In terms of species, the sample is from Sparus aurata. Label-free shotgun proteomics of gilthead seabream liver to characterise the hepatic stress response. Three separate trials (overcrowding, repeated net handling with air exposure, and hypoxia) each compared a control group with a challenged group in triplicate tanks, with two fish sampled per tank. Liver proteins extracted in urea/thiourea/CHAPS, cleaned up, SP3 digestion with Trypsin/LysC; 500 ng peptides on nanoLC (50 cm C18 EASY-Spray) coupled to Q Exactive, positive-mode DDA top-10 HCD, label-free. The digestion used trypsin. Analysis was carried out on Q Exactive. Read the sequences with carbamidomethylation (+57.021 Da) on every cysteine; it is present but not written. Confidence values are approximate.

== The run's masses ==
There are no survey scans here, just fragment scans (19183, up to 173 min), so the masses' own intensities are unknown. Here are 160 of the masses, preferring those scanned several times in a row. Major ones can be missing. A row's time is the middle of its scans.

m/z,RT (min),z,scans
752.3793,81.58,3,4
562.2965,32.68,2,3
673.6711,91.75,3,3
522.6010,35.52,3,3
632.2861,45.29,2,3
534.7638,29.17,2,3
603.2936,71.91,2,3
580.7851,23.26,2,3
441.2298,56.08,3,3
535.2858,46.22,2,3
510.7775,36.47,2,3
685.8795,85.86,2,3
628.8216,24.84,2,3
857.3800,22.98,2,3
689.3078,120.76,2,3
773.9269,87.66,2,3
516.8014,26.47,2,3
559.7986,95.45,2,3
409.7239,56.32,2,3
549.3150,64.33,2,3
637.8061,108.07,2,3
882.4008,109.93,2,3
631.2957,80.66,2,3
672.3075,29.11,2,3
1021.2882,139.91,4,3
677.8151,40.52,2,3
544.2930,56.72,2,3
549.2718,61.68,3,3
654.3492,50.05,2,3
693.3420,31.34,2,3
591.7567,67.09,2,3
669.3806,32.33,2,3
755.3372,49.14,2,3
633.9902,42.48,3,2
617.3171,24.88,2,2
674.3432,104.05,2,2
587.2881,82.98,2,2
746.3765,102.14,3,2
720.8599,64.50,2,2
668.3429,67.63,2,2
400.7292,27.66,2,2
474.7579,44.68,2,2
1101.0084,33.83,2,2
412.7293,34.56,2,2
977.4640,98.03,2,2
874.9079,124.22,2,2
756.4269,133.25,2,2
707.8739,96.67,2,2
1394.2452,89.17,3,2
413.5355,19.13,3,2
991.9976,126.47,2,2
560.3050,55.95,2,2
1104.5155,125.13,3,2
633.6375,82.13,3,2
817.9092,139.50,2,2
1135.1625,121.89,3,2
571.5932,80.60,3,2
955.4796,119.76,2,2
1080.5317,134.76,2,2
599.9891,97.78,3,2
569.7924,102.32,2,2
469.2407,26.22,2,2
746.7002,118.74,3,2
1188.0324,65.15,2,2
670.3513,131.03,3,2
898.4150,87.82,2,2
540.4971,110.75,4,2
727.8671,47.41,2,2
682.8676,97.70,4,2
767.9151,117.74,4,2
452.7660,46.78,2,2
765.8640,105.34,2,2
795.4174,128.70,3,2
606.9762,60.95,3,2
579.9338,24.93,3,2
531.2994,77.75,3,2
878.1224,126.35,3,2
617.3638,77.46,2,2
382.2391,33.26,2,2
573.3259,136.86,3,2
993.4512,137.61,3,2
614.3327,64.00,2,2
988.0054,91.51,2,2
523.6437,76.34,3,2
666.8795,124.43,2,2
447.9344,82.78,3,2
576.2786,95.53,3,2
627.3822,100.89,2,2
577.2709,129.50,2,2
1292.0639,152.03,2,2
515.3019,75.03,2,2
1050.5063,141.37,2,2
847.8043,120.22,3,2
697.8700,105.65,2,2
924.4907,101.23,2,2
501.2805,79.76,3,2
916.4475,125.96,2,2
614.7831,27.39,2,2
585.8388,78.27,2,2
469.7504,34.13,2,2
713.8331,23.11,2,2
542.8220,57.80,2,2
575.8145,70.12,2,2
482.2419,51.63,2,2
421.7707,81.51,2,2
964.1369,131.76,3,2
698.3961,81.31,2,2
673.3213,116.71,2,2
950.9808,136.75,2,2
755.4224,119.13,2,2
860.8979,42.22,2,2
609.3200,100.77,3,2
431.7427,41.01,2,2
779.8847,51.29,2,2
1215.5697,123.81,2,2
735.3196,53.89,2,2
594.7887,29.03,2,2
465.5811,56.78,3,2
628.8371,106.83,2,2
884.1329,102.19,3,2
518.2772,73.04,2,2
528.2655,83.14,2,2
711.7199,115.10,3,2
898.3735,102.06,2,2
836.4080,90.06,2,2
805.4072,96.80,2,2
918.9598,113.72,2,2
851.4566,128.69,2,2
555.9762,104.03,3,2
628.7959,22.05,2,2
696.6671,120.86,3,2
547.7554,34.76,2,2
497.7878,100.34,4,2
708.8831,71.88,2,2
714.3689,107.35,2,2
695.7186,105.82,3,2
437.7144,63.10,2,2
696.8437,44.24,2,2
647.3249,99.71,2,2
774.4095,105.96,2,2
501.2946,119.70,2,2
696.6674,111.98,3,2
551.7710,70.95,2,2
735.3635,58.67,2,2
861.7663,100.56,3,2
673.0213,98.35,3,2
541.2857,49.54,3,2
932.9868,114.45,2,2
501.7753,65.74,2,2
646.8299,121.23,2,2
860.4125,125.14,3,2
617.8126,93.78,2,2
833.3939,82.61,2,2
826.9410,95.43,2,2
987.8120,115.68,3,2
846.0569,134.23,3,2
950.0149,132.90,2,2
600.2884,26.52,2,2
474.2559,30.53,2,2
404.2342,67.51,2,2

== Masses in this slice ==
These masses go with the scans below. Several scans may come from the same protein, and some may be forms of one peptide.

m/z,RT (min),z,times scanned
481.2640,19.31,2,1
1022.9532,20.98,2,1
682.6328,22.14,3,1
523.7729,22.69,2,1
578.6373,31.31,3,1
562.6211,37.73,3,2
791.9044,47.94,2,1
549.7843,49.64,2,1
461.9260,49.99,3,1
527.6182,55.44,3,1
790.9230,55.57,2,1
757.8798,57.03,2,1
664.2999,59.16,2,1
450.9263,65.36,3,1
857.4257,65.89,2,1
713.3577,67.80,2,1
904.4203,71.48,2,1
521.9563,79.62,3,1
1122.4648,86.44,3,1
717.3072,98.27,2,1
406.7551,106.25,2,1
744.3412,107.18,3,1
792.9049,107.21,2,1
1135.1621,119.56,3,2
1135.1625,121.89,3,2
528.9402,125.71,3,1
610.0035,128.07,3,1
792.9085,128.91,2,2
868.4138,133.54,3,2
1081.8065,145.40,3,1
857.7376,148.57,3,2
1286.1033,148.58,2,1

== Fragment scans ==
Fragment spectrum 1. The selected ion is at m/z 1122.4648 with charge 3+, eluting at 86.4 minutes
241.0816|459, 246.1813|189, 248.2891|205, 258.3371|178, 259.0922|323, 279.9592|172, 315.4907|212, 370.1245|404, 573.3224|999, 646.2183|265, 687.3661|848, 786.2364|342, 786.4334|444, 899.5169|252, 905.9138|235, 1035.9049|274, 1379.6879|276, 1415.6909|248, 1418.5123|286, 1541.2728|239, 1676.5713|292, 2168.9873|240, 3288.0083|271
Peptide matches: {"QERMEDEEEEEEEEEEEEEIVNPTEVK": 0.60}
From: Acyl-coenzyme A thioesterase 11 (ACOT11, A0A671XTR2), if the peptide is right
Assignments: 246.18 (y2+), 573.32 (y5+), 687.37 (y6+), 786.43 (y7+), 899.52 (y8+), 1415.69 (y12+), 241.08 (b2-NH3+), 259.09 (internal-EE)

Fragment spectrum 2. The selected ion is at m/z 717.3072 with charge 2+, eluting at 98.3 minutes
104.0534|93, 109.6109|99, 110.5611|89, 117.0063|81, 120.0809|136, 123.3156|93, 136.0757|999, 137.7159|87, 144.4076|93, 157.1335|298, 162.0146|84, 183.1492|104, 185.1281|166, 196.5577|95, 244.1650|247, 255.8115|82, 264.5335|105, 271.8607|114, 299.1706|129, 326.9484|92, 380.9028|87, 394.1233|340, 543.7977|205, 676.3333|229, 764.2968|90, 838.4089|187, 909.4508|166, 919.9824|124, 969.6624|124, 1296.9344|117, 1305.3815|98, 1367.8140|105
Peptide matches: {"YDDMAAAMMSVTK": 0.90}
From: Tyrosine 3-monooxygenase/tryptophan 5-monooxygenase activation protein, beta polypeptide like (LOC115567184, A0A671V5M6)
Assignments: 838.41 (y8+), 909.45 (y9+), 394.12 (b3+), 104.05 (immonium M), 136.08 (immonium Y)

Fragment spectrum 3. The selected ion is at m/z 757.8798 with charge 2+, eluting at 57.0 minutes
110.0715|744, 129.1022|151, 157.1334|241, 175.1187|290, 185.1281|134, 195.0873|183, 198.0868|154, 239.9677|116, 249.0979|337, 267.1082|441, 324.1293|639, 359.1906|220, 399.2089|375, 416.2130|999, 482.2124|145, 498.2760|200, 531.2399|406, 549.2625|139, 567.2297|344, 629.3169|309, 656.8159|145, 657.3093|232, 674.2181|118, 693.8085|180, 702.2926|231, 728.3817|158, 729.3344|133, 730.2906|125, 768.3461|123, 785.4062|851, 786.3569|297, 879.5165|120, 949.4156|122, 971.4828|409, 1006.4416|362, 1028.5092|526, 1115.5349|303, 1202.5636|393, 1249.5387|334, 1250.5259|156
Peptide matches: {"LAQSSGWGVMVSHR": 0.99}
From: Beta-enolase (ENO3, A0A671TWN1)
Assignments: 175.12 (y1+), 399.21 (y3+), 498.28 (y4+), 629.32 (y5+), 728.38 (y6+), 785.41 (y7+), 971.48 (y8+), 1028.51 (y9+), 1115.53 (y10+), 1202.56 (y11+), 185.13 (b2+), 549.26 (y10-H2O++), 656.82 (y12-H2O++), 657.31 (y12-NH3++), 157.13 (a2+), 110.07 (immonium H)

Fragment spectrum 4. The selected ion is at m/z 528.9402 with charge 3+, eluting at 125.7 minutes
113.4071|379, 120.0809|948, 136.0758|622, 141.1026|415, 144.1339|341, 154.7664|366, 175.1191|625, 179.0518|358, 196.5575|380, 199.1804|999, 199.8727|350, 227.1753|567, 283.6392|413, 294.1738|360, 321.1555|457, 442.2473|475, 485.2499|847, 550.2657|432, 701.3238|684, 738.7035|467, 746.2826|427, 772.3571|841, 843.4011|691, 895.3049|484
Peptide matches: {"IIIGMDVAASEFYR": 0.90}
From: Beta-enolase (ENO3, A0A671TWN1)
Assignments: 175.12 (y1+), 485.25 (y3+), 701.32 (y5+), 772.36 (y6+), 843.40 (y7+), 227.18 (b2+), 321.16 (y2-NH3+), 199.18 (a2+), 120.08 (immonium F), 136.08 (immonium Y)

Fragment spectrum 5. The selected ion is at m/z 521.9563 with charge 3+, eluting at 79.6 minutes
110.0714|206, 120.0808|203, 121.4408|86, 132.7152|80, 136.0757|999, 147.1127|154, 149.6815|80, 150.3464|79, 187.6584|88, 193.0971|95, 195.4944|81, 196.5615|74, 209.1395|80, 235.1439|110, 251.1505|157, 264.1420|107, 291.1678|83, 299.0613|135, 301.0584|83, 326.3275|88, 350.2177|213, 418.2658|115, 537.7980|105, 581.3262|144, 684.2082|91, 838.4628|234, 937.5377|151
Peptide matches: {"GGYVLHVGTVYGTLK": 0.90}
From: Alanine--tRNA ligase (AARS, A0A671VHR4)
Assignments: 147.11 (y1+), 418.27 (y4+), 581.33 (y5+), 291.17 (y5++), 838.46 (y8+), 937.54 (y9+), 537.80 (y10++), 251.15 (internal-LH), 350.22 (internal-VLH), 110.07 (immonium H), 136.08 (immonium Y)

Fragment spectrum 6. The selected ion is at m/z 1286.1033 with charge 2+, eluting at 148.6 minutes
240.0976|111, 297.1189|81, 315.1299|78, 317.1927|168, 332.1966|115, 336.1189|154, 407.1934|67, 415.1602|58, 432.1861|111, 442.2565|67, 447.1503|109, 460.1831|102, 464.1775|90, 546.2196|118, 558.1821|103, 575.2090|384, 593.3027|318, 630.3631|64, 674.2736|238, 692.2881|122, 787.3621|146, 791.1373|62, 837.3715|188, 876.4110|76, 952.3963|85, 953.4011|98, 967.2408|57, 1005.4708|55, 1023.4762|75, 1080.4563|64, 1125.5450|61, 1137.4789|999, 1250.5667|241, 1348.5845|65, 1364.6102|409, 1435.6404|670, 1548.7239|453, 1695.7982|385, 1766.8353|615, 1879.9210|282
Peptide matches: {"EQGYDVIAFLANIGQDEDFEAAR": 0.99}
From: Argininosuccinate synthase (ASS1, A0A671YST2)
Assignments: 317.19 (y3+), 593.30 (y5+), 837.37 (y7+), 952.40 (y8+), 1080.46 (y9+), 1137.48 (y10+), 1250.57 (y11+), 1364.61 (y12+), 1435.64 (y13+), 1548.72 (y14+), 1695.80 (y15+), 1766.84 (y16+), 1879.92 (y17+), 315.13 (b3+), 692.29 (b6+), 876.41 (b8+), 1023.48 (b9+), 240.10 (b2-H2O+), 297.12 (b3-H2O+), 460.18 (b4-H2O+), 575.21 (b5-H2O+), 674.27 (b6-H2O+), 787.36 (b7-H2O+), 1005.47 (b9-H2O+), 332.20 (internal-IAF), 336.12 (internal-GYD), 464.18 (internal-QGYD), 953.40 (y8+ isotope)

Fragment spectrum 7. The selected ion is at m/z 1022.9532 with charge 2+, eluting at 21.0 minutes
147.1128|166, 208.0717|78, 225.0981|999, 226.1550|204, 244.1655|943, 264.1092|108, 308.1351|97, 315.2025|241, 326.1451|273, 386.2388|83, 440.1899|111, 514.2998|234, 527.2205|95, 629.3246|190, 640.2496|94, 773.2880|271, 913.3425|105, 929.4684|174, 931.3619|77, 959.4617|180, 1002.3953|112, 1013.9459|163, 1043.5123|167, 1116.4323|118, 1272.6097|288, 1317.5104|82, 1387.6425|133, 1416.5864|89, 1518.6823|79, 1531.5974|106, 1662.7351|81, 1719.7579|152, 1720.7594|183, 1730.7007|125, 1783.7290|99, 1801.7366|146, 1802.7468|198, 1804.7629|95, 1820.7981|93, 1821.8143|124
Peptide matches: {"SHTGGSMDGTANSNVDQAAPK": 0.99}
From: N-myc downstream regulated 1a (NDRG1, A0A671YEM3)
Assignments: 147.11 (y1+), 244.17 (y2+), 315.20 (y3+), 386.24 (y4+), 514.30 (y5+), 629.32 (y6+), 929.47 (y9+), 1043.51 (y10+), 1272.61 (y13+), 1387.64 (y14+), 1518.68 (y15+), 1662.74 (y17+), 1719.76 (y18+), 1820.80 (y19+), 225.10 (b2+), 326.15 (b3+), 440.19 (b5+), 527.22 (b6+), 773.29 (b8+), 931.36 (b10+), 1002.40 (b11+), 1116.43 (b12+), 1317.51 (b14+), 1416.59 (b15+), 1531.60 (b16+), 1730.70 (b18+), 1801.74 (b19+), 226.16 (y2-H2O+), 308.14 (b3-H2O+), 640.25 (b7-H2O+), 913.34 (b10-H2O+), 1783.73 (b19-H2O+), 1013.95 (p-H2O++), 1720.76 (y18+ isotope), 1802.75 (b19+ isotope), 1821.81 (y19+ isotope)

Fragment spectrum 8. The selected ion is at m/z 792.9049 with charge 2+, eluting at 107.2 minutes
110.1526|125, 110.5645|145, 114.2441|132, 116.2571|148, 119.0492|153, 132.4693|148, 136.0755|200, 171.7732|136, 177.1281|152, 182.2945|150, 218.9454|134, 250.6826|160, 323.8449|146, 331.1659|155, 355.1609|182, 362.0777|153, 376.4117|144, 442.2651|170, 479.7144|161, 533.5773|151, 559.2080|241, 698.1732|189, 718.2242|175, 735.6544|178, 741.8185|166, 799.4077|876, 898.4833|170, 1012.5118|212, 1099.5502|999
Peptide matches: {"VDASISNVFATAAYR": 0.90}
From: Myeloid-specific peroxidase (mpx, A0A671YI18)
Assignments: 799.41 (y7+), 898.48 (y8+), 1012.51 (y9+), 1099.55 (y10+), 355.16 (b4-H2O+), 136.08 (immonium Y)

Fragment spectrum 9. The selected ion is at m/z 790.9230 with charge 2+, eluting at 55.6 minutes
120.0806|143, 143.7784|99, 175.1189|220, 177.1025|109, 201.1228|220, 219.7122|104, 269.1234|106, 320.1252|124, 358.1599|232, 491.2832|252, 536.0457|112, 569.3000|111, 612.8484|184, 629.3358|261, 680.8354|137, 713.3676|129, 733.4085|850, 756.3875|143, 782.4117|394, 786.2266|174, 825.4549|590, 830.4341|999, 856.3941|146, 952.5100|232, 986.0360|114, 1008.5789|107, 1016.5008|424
Peptide matches: {"DLEIERPVPGSNVR": 0.90}
From: N-myc downstream regulated 1a (NDRG1, A0A671YEM3)
Assignments: 175.12 (y1+), 629.34 (y6+), 825.45 (y8+), 491.28 (y9++), 733.41 (y13++), 358.16 (b3+), 756.39 (b6+), 952.51 (b8+), 201.12 (a2+), 782.41 (p-NH3++)

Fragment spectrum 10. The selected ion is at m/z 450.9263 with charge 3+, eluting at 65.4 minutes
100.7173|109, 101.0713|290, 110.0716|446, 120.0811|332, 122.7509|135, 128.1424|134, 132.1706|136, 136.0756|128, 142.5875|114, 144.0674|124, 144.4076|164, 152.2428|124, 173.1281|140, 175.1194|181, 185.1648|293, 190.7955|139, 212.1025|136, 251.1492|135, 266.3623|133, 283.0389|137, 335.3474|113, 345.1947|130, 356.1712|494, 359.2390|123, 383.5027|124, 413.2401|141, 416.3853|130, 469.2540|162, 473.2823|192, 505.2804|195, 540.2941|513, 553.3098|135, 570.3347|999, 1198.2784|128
Peptide matches: {"FAHLAIQPNLAR": 0.99}
From: Myeloid-specific peroxidase (mpx, A0A671YI18)
Assignments: 175.12 (y1+), 359.24 (y3+), 473.28 (y4+), 570.33 (y5+), 356.17 (b3+), 469.25 (b4+), 540.29 (b5+), 553.31 (b10++), 212.10 (internal-PN), 251.15 (internal-HL), 101.07 (immonium Q), 110.07 (immonium H), 120.08 (immonium F)

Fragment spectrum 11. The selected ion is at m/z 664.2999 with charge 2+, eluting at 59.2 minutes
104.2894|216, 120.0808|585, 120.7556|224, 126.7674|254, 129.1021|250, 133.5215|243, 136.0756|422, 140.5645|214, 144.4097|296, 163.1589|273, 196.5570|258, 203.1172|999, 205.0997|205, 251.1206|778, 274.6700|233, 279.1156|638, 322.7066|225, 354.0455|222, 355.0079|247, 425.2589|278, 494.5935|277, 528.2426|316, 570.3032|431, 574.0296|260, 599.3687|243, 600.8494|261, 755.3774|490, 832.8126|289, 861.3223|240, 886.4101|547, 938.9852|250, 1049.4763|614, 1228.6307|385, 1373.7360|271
Peptide matches: {"FMYMTNDLHR": 0.90}
From: Glutathione S-transferase kappa (gstk1, A0A671WAQ9)
Assignments: 425.26 (y3+), 755.38 (y6+), 886.41 (y7+), 1049.48 (y8+), 279.12 (b2+), 251.12 (a2+), 120.08 (immonium F), 136.08 (immonium Y)

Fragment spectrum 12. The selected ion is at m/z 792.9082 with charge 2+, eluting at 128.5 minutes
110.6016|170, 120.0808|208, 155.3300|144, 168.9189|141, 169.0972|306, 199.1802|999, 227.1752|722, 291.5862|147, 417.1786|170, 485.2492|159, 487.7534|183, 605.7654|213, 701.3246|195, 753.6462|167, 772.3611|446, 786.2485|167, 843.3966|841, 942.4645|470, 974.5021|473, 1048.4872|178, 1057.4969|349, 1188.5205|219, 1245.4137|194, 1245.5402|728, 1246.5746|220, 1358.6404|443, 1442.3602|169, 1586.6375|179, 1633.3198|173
The same neutral mass as scan 4, in a different charge state, but 3 min later. Shared peaks include that scan's b2+, y3+, y5+, y6+ and y7+.
Peptide matches: {"IIIGMDVAASEFYR": 0.99}
From: Beta-enolase (ENO3, A0A671TWN1)
Assignments: 485.25 (y3+), 701.32 (y5+), 772.36 (y6+), 843.40 (y7+), 942.46 (y8+), 1057.50 (y9+), 1358.64 (y12+), 227.18 (b2+), 199.18 (a2+), 417.18 (internal-IGMD), 120.08 (immonium F)

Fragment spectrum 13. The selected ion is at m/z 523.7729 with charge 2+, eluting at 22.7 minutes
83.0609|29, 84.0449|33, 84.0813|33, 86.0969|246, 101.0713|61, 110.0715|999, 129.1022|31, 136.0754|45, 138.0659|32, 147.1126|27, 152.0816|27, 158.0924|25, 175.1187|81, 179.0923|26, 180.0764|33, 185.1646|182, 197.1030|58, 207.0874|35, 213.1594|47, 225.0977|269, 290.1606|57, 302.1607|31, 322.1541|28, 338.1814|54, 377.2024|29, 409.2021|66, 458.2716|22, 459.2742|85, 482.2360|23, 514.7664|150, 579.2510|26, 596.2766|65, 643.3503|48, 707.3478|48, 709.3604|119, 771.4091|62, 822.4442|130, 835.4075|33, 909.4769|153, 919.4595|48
Peptide matches: {"HSIINSGYR": 0.99}
From: Sarcosine dehydrogenase, mitochondrial (SARDH, A0A671X3W7)
Assignments: 175.12 (y1+), 482.24 (y4+), 596.28 (y5+), 822.44 (y7+), 909.48 (y8+), 225.10 (b2+), 338.18 (b3+), 709.36 (b7+), 158.09 (y1-NH3+), 579.25 (y5-NH3+), 207.09 (b2-H2O+), 197.10 (a2+), 514.77 (p-H2O++), 86.10 (immonium L/I), 110.07 (immonium H), 136.08 (immonium Y)

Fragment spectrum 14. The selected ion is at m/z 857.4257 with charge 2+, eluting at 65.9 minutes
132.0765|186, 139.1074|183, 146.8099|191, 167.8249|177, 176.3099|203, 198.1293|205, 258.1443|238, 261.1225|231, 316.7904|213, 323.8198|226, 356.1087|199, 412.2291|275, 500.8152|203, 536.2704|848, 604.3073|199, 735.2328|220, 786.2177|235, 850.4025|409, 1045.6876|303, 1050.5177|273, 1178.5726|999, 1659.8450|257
Peptide matches: {"[Formyl]-INRPPEDSIQPYEK": 0.35}
From: a variant or close relative of UTP--glucose-1-phosphate uridylyltransferase (UGP2, A0A671WT44), if the peptide is right
Assignments: 536.27 (y4+), 412.23 (b3+), 850.40 (b7+), 1050.52 (b9+), 1178.57 (b10+), 258.14 (y2-H2O+), 261.12 (internal-PY)

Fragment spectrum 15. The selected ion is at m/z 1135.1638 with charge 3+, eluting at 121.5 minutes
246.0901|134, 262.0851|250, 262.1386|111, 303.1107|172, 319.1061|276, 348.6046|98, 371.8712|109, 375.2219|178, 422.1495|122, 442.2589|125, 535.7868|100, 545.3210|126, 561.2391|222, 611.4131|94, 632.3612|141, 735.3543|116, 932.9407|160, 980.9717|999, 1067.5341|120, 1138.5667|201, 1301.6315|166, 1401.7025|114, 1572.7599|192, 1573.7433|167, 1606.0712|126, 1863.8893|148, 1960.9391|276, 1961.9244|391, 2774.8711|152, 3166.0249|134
Peptide matches: {"NM[Oxidation]GMSGENADAWYPPGHGDVYASFSNSGLLDK": 0.50, "NMGM[Oxidation]SGENADAWYPPGHGDVYASFSNSGLLDK": 0.40}
From: UTP--glucose-1-phosphate uridylyltransferase (UGP2, A0A671WT44)
Assignments for the leading candidate: 262.14 (y2+), 375.22 (y3+), 545.32 (y5+), 632.36 (y6+), 1067.53 (y10+), 1138.57 (y11+), 1301.63 (y12+), 1572.76 (y15+), 1863.89 (y18+), 1960.94 (y19+), 980.97 (y19++), 262.09 (b2+), 319.11 (b3+), 561.24 (internal-PPGHGD)

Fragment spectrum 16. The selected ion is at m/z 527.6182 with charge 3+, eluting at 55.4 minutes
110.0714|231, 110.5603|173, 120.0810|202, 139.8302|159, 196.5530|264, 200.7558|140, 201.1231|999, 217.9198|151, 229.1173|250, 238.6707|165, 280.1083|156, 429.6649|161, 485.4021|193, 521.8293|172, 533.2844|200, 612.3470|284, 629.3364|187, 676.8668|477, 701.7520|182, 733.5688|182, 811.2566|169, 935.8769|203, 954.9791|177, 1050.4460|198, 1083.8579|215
Peptide matches: {"DLEIERPVPGSNVR": 0.60}
From: N-myc downstream regulated 1a (NDRG1, A0A671YEM3), if the peptide is right
Assignments: 629.34 (y6+), 612.35 (y11++), 676.87 (y12++), 229.12 (b2+), 201.12 (a2+)

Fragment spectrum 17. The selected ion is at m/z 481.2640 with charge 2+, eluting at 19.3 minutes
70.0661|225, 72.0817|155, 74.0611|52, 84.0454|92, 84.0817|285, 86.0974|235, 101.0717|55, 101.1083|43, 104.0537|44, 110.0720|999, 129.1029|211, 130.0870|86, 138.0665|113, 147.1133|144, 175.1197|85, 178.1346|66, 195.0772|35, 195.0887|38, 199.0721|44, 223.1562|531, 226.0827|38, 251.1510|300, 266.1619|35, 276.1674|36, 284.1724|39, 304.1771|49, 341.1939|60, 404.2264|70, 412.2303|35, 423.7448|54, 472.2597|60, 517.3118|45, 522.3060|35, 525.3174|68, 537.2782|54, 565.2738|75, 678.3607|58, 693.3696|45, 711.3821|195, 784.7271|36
Peptide matches: {"HIADLAGHK": 0.99}
From: Beta-enolase (ENO3, A0A671TWN1)
Assignments: 147.11 (y1+), 284.17 (y2+), 341.19 (y3+), 412.23 (y4+), 525.32 (y5+), 711.38 (y7+), 251.15 (b2+), 678.36 (b7+), 129.10 (y1-H2O+), 130.09 (y1-NH3+), 266.16 (y2-H2O+), 693.37 (y7-H2O+), 404.23 (y8-NH3++), 304.18 (b3-H2O+), 223.16 (a2+), 472.26 (p-H2O++), 195.09 (internal-GH), 84.08 (immonium K-NH3), 86.10 (immonium L/I), 101.11 (immonium K), 110.07 (immonium H)

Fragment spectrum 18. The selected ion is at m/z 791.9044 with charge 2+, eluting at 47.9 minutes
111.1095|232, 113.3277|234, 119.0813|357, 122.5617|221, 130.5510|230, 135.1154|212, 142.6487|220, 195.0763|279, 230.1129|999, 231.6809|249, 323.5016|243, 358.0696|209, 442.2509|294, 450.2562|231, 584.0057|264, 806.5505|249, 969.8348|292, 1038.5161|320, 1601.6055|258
Peptide matches: {"TQITTMQTEVTTTK": 0.60}
From: POF1B helix-loop-helix domain-containing protein (pof1b, A0A671VND1), if the peptide is right
Assignments: 450.26 (y4+), 1038.52 (y9+), 230.11 (b2+)

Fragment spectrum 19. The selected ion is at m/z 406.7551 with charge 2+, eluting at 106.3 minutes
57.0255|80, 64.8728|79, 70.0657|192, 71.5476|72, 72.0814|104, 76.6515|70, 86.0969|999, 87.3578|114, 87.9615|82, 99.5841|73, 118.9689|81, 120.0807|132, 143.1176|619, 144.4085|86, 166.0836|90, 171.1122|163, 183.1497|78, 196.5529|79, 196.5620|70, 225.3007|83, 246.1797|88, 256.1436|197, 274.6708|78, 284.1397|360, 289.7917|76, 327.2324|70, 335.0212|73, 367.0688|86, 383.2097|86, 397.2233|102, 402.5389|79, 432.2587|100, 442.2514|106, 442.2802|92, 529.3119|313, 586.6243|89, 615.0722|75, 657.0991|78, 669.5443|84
Peptide matches: {"GLLPWVK": 0.40}
From: Prolyl endopeptidase (LOC115579481, A0A671VTG7), if the peptide is right
Assignments: 246.18 (y2+), 432.26 (y3+), 529.31 (y4+), 171.11 (b2+), 143.12 (a2+), 256.14 (internal-PW-CO), 284.14 (internal-PW), 383.21 (internal-PWV), 397.22 (internal-LPW), 70.07 (immonium P), 72.08 (immonium V), 86.10 (immonium L/I)

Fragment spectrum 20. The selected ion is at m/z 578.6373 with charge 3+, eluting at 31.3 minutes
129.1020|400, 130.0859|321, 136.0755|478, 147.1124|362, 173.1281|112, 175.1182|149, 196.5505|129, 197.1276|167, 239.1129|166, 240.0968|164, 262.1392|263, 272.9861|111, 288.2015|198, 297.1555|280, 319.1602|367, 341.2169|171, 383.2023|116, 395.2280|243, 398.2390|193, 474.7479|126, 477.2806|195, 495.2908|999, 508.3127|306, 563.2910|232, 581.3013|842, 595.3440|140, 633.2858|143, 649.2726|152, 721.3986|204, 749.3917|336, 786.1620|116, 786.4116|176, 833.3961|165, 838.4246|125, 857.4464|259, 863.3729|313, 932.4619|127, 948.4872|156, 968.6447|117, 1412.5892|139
Peptide matches: {"RPEPTPAQAYQPPGPK": 0.99}
From: LIM domain containing preferred translocation partner in lipoma (LPP, A0A671UUK3)
Assignments: 147.11 (y1+), 398.24 (y4+), 495.29 (y5+), 786.41 (y7+), 857.45 (y8+), 383.20 (b3+), 581.30 (b5+), 749.39 (b7+), 948.49 (b9+), 474.75 (b9++), 129.10 (y1-H2O+), 130.09 (y1-NH3+), 563.29 (b5-H2O+), 721.40 (a7+), 297.16 (internal-PAQ), 136.08 (immonium Y)

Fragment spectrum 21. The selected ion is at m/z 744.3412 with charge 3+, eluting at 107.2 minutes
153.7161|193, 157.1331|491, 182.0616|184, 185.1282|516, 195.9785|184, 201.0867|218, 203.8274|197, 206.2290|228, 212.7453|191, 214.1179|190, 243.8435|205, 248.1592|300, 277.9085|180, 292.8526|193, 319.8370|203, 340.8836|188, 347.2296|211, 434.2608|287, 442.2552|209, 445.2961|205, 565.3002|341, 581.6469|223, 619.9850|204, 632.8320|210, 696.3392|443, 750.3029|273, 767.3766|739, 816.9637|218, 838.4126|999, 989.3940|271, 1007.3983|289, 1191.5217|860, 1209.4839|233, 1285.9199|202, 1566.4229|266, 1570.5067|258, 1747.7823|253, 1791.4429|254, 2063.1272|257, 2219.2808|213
Peptide matches: {"LAEQAERYDDMAAAMMSVTK": 0.90}
From: Tyrosine 3-monooxygenase/tryptophan 5-monooxygenase activation protein, beta polypeptide like (LOC115567184, A0A671V5M6)
Assignments: 248.16 (y2+), 347.23 (y3+), 434.26 (y4+), 565.30 (y5+), 696.34 (y6+), 767.38 (y7+), 838.41 (y8+), 185.13 (b2+), 1191.52 (b10+), 157.13 (a2+), 201.09 (internal-AE), 214.12 (internal-AAA)

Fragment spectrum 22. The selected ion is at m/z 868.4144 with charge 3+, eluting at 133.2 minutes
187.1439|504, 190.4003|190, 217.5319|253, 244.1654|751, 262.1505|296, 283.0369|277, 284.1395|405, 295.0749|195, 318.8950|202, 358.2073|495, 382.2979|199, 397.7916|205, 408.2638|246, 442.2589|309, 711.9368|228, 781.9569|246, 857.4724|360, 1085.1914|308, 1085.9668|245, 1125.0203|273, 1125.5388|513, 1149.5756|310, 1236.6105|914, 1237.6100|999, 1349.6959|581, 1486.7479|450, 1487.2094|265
Peptide matches: {"APWSMDANLMHISYESGILENPK": 0.90}
From: Argininosuccinate synthase (ASS1, A0A671YST2)
Assignments: 244.17 (y2+), 358.21 (y3+), 857.47 (y8+), 1149.58 (y10+), 1236.61 (y11+), 1349.70 (y12+), 1486.75 (y13+), 1125.02 (y20++), 284.14 (internal-PW), 1237.61 (y11+ isotope)

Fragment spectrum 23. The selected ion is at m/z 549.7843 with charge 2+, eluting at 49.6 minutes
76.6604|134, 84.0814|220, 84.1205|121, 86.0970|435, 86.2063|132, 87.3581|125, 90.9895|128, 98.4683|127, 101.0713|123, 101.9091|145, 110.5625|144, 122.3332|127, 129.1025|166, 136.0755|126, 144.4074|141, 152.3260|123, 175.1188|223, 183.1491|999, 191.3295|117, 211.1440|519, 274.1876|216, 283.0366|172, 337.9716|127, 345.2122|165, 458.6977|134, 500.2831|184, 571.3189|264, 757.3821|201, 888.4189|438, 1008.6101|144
Peptide matches: {"PLMGEAPEVR": 0.99}
From: Sarcosine dehydrogenase, mitochondrial (SARDH, A0A671X3W7)
Assignments: 175.12 (y1+), 274.19 (y2+), 500.28 (y4+), 571.32 (y5+), 757.38 (y7+), 888.42 (y8+), 211.14 (b2+), 183.15 (a2+), 86.10 (immonium L/I)

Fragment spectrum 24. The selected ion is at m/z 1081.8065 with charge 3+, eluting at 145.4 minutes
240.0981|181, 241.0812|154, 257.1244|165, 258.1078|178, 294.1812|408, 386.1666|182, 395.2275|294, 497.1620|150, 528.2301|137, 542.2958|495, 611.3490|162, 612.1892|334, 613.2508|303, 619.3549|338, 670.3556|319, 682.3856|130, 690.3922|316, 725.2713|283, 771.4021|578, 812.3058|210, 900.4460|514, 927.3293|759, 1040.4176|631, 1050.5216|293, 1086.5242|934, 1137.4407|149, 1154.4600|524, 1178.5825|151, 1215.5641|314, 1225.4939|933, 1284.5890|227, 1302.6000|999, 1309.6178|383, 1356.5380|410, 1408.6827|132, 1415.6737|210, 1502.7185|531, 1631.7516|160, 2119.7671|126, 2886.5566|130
Peptide matches: {"DEHDDLSDLNAMQQESLSEWETQFTFK": 0.99}
From: Membrane-associated progesterone receptor component 1 (PGRMC1, A0A671UIM2)
Assignments: 294.18 (y2+), 395.23 (y3+), 542.30 (y4+), 670.36 (y5+), 771.40 (y6+), 900.45 (y7+), 1086.52 (y8+), 1215.56 (y9+), 1302.60 (y10+), 1415.67 (y11+), 1502.72 (y12+), 1631.75 (y13+), 497.16 (b4+), 612.19 (b5+), 725.27 (b6+), 812.31 (b7+), 927.33 (b8+), 1040.42 (b9+), 1154.46 (b10+), 1225.49 (b11+), 613.25 (b11++), 1356.54 (b12+), 1284.59 (y10-H2O+), 1137.44 (b10-NH3+), 240.10 (internal-QE-H2O), 257.12 (internal-QQ), 258.11 (internal-QE), 386.17 (internal-QQE)
Probably mixed in: AALAAGGVAPELVNSVIMGNVMQSSADAPYIAR (3+), giving 611.35 (b8+), 619.35 (y5+), 682.39 (b9+), 690.39 (y6+), 1050.52 (y10+), 1178.58 (y11+), 1309.62 (y12+), 1408.68 (y13+)

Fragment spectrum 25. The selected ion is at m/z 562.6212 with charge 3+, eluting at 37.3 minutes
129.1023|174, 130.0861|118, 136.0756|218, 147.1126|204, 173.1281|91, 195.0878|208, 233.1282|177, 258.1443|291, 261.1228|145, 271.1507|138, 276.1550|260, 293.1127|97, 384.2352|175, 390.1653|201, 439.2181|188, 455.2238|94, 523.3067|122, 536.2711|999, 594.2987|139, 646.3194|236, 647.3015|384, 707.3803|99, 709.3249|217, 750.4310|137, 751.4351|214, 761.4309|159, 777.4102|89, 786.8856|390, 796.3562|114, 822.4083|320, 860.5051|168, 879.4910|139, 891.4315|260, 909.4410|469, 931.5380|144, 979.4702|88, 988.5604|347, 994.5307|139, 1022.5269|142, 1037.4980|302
Peptide matches: {"INRPPEDSIQPYEK": 0.99}
From: a variant or close relative of UTP--glucose-1-phosphate uridylyltransferase (UGP2, A0A671WT44)
Assignments: 147.11 (y1+), 276.16 (y2+), 439.22 (y3+), 536.27 (y4+), 777.41 (y6+), 979.47 (y8+), 786.89 (y13++), 384.24 (b3+), 707.38 (b6+), 822.41 (b7+), 909.44 (b8+), 455.22 (b8++), 1022.53 (b9+), 129.10 (y1-H2O+), 130.09 (y1-NH3+), 258.14 (y2-H2O+), 646.32 (y5-H2O+), 647.30 (y5-NH3+), 891.43 (b8-H2O+), 994.53 (a9+), 233.13 (internal-PY-CO), 261.12 (internal-PY), 271.15 (internal-NR), 293.11 (internal-YE), 390.17 (internal-PYE), 136.08 (immonium Y)
Probably mixed in: HGAVIMTGIAR (2+), giving 195.09 (b2+), 761.43 (y7+), 860.51 (y8+), 931.54 (y9+), 988.56 (y10+)

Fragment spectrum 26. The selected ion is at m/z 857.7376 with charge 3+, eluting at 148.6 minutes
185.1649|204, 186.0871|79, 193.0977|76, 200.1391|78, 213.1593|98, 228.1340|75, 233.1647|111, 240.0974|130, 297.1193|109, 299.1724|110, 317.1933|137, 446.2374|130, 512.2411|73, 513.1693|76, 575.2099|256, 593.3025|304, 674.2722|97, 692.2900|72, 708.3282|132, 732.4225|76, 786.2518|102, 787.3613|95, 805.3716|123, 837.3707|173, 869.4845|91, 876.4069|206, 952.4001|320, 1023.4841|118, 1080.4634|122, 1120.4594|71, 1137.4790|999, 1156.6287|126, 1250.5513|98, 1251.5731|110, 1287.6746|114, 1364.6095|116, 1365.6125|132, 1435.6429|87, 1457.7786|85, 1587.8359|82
Same neutral mass as scan 6, in a different charge state and at about the same time. Shared peaks include scan 6's y5+, y7+, y8+, y9+, y10+, y11+, y12+ and y13+.
Peptide matches: {"EQGYDVIAFLANIGQDEDFEAAR": 0.99}
From: Argininosuccinate synthase (ASS1, A0A671YST2)
Assignments: 317.19 (y3+), 446.24 (y4+), 593.30 (y5+), 708.33 (y6+), 837.37 (y7+), 952.40 (y8+), 1080.46 (y9+), 1137.48 (y10+), 1250.55 (y11+), 1364.61 (y12+), 1435.64 (y13+), 692.29 (b6+), 805.37 (b7+), 876.41 (b8+), 1023.48 (b9+), 1120.46 (y10-NH3+), 240.10 (b2-H2O+), 297.12 (b3-H2O+), 575.21 (b5-H2O+), 674.27 (b6-H2O+), 787.36 (b7-H2O+), 185.16 (internal-VI-CO), 186.09 (internal-QG), 200.14 (internal-NI-CO), 213.16 (internal-VI), 228.13 (internal-NI), 299.17 (internal-LAN), 1365.61 (y12+ isotope)

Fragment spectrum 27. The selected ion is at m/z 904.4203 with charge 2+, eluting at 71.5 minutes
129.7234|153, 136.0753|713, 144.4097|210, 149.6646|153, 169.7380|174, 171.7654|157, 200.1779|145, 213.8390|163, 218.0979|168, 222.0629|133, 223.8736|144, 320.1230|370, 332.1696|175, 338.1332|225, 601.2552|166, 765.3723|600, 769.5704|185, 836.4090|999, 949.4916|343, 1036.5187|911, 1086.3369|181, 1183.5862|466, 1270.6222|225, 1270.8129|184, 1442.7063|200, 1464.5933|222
Peptide matches: {"SSYAESFSIAGSNVSSSK": 0.90}
From: Thymopoietin b (TMPO, A0A671VAU6)
Assignments: 765.37 (y8+), 836.41 (y9+), 949.49 (y10+), 1036.52 (y11+), 1183.59 (y12+), 1270.62 (y13+), 338.13 (b3+), 320.12 (b3-H2O+), 136.08 (immonium Y)

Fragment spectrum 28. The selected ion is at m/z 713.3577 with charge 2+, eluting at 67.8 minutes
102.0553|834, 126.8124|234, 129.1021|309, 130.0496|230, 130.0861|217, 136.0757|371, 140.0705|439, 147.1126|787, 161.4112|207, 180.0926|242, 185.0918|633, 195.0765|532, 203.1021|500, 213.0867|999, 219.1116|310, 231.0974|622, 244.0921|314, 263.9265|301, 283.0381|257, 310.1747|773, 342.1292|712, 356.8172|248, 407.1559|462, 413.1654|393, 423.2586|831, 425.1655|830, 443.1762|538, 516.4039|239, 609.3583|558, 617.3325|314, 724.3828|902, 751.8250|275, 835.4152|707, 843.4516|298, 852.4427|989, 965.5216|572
Peptide matches: {"ETETLQDSVLYK": 0.99}
From: Palmitoyl-protein thioesterase 1 (PPT1, A0A671U5R9)
Assignments: 147.11 (y1+), 310.17 (y2+), 423.26 (y3+), 609.36 (y5+), 724.38 (y6+), 852.44 (y7+), 965.52 (y8+), 231.10 (b2+), 129.10 (y1-H2O+), 130.09 (y1-NH3+), 835.42 (y7-NH3+), 213.09 (b2-H2O+), 342.13 (b3-H2O+), 443.18 (b4-H2O+), 102.06 (a1+), 203.10 (a2+), 244.09 (internal-QD), 136.08 (immonium Y)

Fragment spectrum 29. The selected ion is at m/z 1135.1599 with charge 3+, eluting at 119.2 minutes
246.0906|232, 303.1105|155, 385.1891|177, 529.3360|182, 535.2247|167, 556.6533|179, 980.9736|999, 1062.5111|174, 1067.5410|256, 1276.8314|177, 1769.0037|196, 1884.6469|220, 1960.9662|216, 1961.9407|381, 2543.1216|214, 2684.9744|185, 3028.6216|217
Peptide matches: {"NMGM[Oxidation]SGENADAWYPPGHGDVYASFSNSGLLDK": 0.55}
From: UTP--glucose-1-phosphate uridylyltransferase (UGP2, A0A671WT44), if the peptide is right
Assignments: 1067.54 (y10+), 1960.97 (y19+), 980.97 (y19++), 1062.51 (y20++), 246.09 (b2+), 303.11 (b3+)

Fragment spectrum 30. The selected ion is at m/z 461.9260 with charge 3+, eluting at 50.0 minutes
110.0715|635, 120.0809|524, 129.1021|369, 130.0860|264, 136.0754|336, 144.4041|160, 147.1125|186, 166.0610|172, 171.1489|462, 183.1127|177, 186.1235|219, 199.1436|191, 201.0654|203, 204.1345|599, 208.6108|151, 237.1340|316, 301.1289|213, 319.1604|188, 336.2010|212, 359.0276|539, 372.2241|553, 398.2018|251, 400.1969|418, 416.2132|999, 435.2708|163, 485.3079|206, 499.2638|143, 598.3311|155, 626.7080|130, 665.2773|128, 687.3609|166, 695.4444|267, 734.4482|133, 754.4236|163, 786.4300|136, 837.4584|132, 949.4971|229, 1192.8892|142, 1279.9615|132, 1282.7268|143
Peptide matches: {"VVVHYVGTLPDGK": 0.99}
From: peptidylprolyl isomerase (fkbp1aa, A0A671VVH3)
Assignments: 147.11 (y1+), 204.13 (y2+), 319.16 (y3+), 416.21 (y4+), 208.61 (y4++), 687.36 (y7+), 786.43 (y8+), 949.50 (y9+), 199.14 (b2+), 435.27 (b4+), 598.33 (b5+), 754.42 (b7+), 129.10 (y1-H2O+), 130.09 (y1-NH3+), 186.12 (y2-H2O+), 398.20 (y4-H2O+), 837.46 (b8-H2O+), 171.15 (a2+), 237.13 (internal-VH), 301.13 (internal-HY), 336.20 (internal-VVH), 400.20 (internal-VHY), 499.26 (internal-VVHY), 110.07 (immonium H), 136.08 (immonium Y)

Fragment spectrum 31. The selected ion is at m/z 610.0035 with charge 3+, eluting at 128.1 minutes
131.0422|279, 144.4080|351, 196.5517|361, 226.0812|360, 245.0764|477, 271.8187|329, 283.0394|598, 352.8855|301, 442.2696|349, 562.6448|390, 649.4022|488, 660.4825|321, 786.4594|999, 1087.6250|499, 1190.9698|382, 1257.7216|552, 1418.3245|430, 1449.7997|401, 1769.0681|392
Peptide matches: {"VDENIGLTSLHTLFLR": 0.90}
From: Myeloid-specific peroxidase (mpx, A0A671YI18)
Assignments: 649.40 (y5+), 786.46 (y6+), 1087.63 (y9+), 1257.72 (y11+)

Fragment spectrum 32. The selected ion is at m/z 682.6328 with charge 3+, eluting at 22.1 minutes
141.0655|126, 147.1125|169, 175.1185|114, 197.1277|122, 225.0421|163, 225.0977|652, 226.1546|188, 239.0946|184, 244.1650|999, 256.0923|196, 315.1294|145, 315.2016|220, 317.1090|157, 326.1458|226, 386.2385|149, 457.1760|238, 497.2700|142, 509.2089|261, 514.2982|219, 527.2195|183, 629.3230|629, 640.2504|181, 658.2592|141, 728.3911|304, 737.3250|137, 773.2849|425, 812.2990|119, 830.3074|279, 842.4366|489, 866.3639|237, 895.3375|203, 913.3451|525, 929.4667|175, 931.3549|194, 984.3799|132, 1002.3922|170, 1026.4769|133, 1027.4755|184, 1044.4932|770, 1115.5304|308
Compared with scan 7, the neutral mass is about 0.98 Da heavier. The peaks in common include that scan's b11+, y1+, y2+, y3+, y4+, y5+, y6+ and y9+. Moved by the same mass: scan 7's y10+ to 1044.49.
Peptide matches: {"SHTGGSMDGTAN[Deamidated]SNVDQAAPK": 0.98}
From: N-myc downstream regulated 1a (NDRG1, A0A671YEM3)
Assignments: 147.11 (y1+), 244.17 (y2+), 315.20 (y3+), 386.24 (y4+), 514.30 (y5+), 629.32 (y6+), 728.39 (y7+), 842.44 (y8+), 929.47 (y9+), 1044.49 (y10+), 1115.53 (y11+), 225.10 (b2+), 326.15 (b3+), 527.22 (b6+), 658.26 (b7+), 773.28 (b8+), 830.31 (b9+), 931.35 (b10+), 1002.39 (b11+), 226.15 (y2-H2O+), 497.27 (y5-NH3+), 1026.48 (y10-H2O+), 1027.48 (y10-NH3+), 509.21 (b6-H2O+), 640.25 (b7-H2O+), 812.30 (b9-H2O+), 913.35 (b10-H2O+), 457.18 (b10-H2O++), 984.38 (b11-H2O+), 315.13 (internal-DQA), 317.11 (internal-N[Deamidated]SN)

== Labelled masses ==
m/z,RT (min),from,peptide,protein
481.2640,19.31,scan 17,HIADLAGHK,ENO3
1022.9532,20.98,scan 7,SHTGGSMDGTANSNVDQAAPK,NDRG1
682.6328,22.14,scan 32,SHTGGSMDGTAN[Deamidated]SNVDQAAPK,NDRG1
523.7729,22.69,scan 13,HSIINSGYR,SARDH
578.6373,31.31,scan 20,RPEPTPAQAYQPPGPK,LPP
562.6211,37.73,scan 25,INRPPEDSIQPYEK,a variant or close relative of UGP2
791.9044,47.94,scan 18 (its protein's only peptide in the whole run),TQITTMQTEVTTTK (uncertain),"pof1b, if the peptide is right (rests on one peptide)"
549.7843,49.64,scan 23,PLMGEAPEVR,SARDH
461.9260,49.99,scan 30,VVVHYVGTLPDGK,fkbp1aa
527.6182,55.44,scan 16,DLEIERPVPGSNVR (uncertain),"NDRG1, if the peptide is right"
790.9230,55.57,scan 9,DLEIERPVPGSNVR,NDRG1
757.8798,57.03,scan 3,LAQSSGWGVMVSHR,ENO3
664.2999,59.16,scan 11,FMYMTNDLHR,gstk1
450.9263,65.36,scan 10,FAHLAIQPNLAR,mpx
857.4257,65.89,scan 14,[Formyl]-INRPPEDSIQPYEK (only a guess),"a variant or close relative of UGP2, if the peptide is right"
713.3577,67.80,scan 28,ETETLQDSVLYK,PPT1
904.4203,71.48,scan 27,SSYAESFSIAGSNVSSSK,TMPO
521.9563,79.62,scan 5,GGYVLHVGTVYGTLK,AARS
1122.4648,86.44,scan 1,QERMEDEEEEEEEEEEEEEIVNPTEVK (uncertain),"ACOT11, if the peptide is right"
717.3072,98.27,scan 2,YDDMAAAMMSVTK,"Tyrosine 3-monooxygenase/tryptophan 5-monooxygenase activation protein, beta polypeptide like (A0A671V5M6)"
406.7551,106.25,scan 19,GLLPWVK (only a guess),"Prolyl endopeptidase (A0A671VTG7), if the peptide is right"
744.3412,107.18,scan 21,LAEQAERYDDMAAAMMSVTK,"Tyrosine 3-monooxygenase/tryptophan 5-monooxygenase activation protein, beta polypeptide like (A0A671V5M6)"
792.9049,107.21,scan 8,VDASISNVFATAAYR,mpx
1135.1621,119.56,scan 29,NMGM[Oxidation]SGENADAWYPPGHGDVYASFSNSGLLDK (uncertain),"UGP2, if the peptide is right"
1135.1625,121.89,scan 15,NM[Oxidation]GMSGENADAWYPPGHGDVYASFSNSGLLDK (site uncertain),UGP2
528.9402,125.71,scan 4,IIIGMDVAASEFYR,ENO3
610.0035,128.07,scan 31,VDENIGLTSLHTLFLR,mpx
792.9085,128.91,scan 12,IIIGMDVAASEFYR,ENO3
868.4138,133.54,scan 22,APWSMDANLMHISYESGILENPK,ASS1
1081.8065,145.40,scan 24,DEHDDLSDLNAMQQESLSEWETQFTFK,PGRMC1
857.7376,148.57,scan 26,EQGYDVIAFLANIGQDEDFEAAR,ASS1
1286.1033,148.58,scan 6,EQGYDVIAFLANIGQDEDFEAAR,ASS1

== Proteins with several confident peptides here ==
- Scans 2 and 21: 2 peptides of Tyrosine 3-monooxygenase/tryptophan 5-monooxygenase activation protein, beta polypeptide like (LOC115567184, A0A671V5M6). These scans cover residues 15-34 of its 248 residues.
- Scans 3, 4, 12 and 17: 3 peptides of Beta-enolase (ENO3, A0A671TWN1). These scans cover residues 61-69, 168-181 and 287-300 of its 362 residues.
- Scans 6, 22 and 26: 2 peptides of Argininosuccinate synthase (ASS1, A0A671YST2). These scans cover residues 25-47 and 176-198 of its 412 residues.
- Scans 7, 9 and 32: 2 peptides of N-myc downstream regulated 1a (NDRG1, A0A671YEM3). These scans cover residues 233-246 and 371-391 of its 397 residues. Scan 16 may belong here too.
- Scans 8, 10 and 31: 3 peptides of Myeloid-specific peroxidase (mpx, A0A671YI18). These scans cover residues 391-406 and 471-497 of its 906 residues.
- Scans 13 and 23: 2 peptides of Sarcosine dehydrogenase, mitochondrial (SARDH, A0A671X3W7). These scans cover residues 394-403 and 760-768 of its 921 residues.
- Scans 15 and 25: 2 peptides of UTP--glucose-1-phosphate uridylyltransferase (UGP2, A0A671WT44) or of its close relatives. Scans 14 and 29 may belong here too.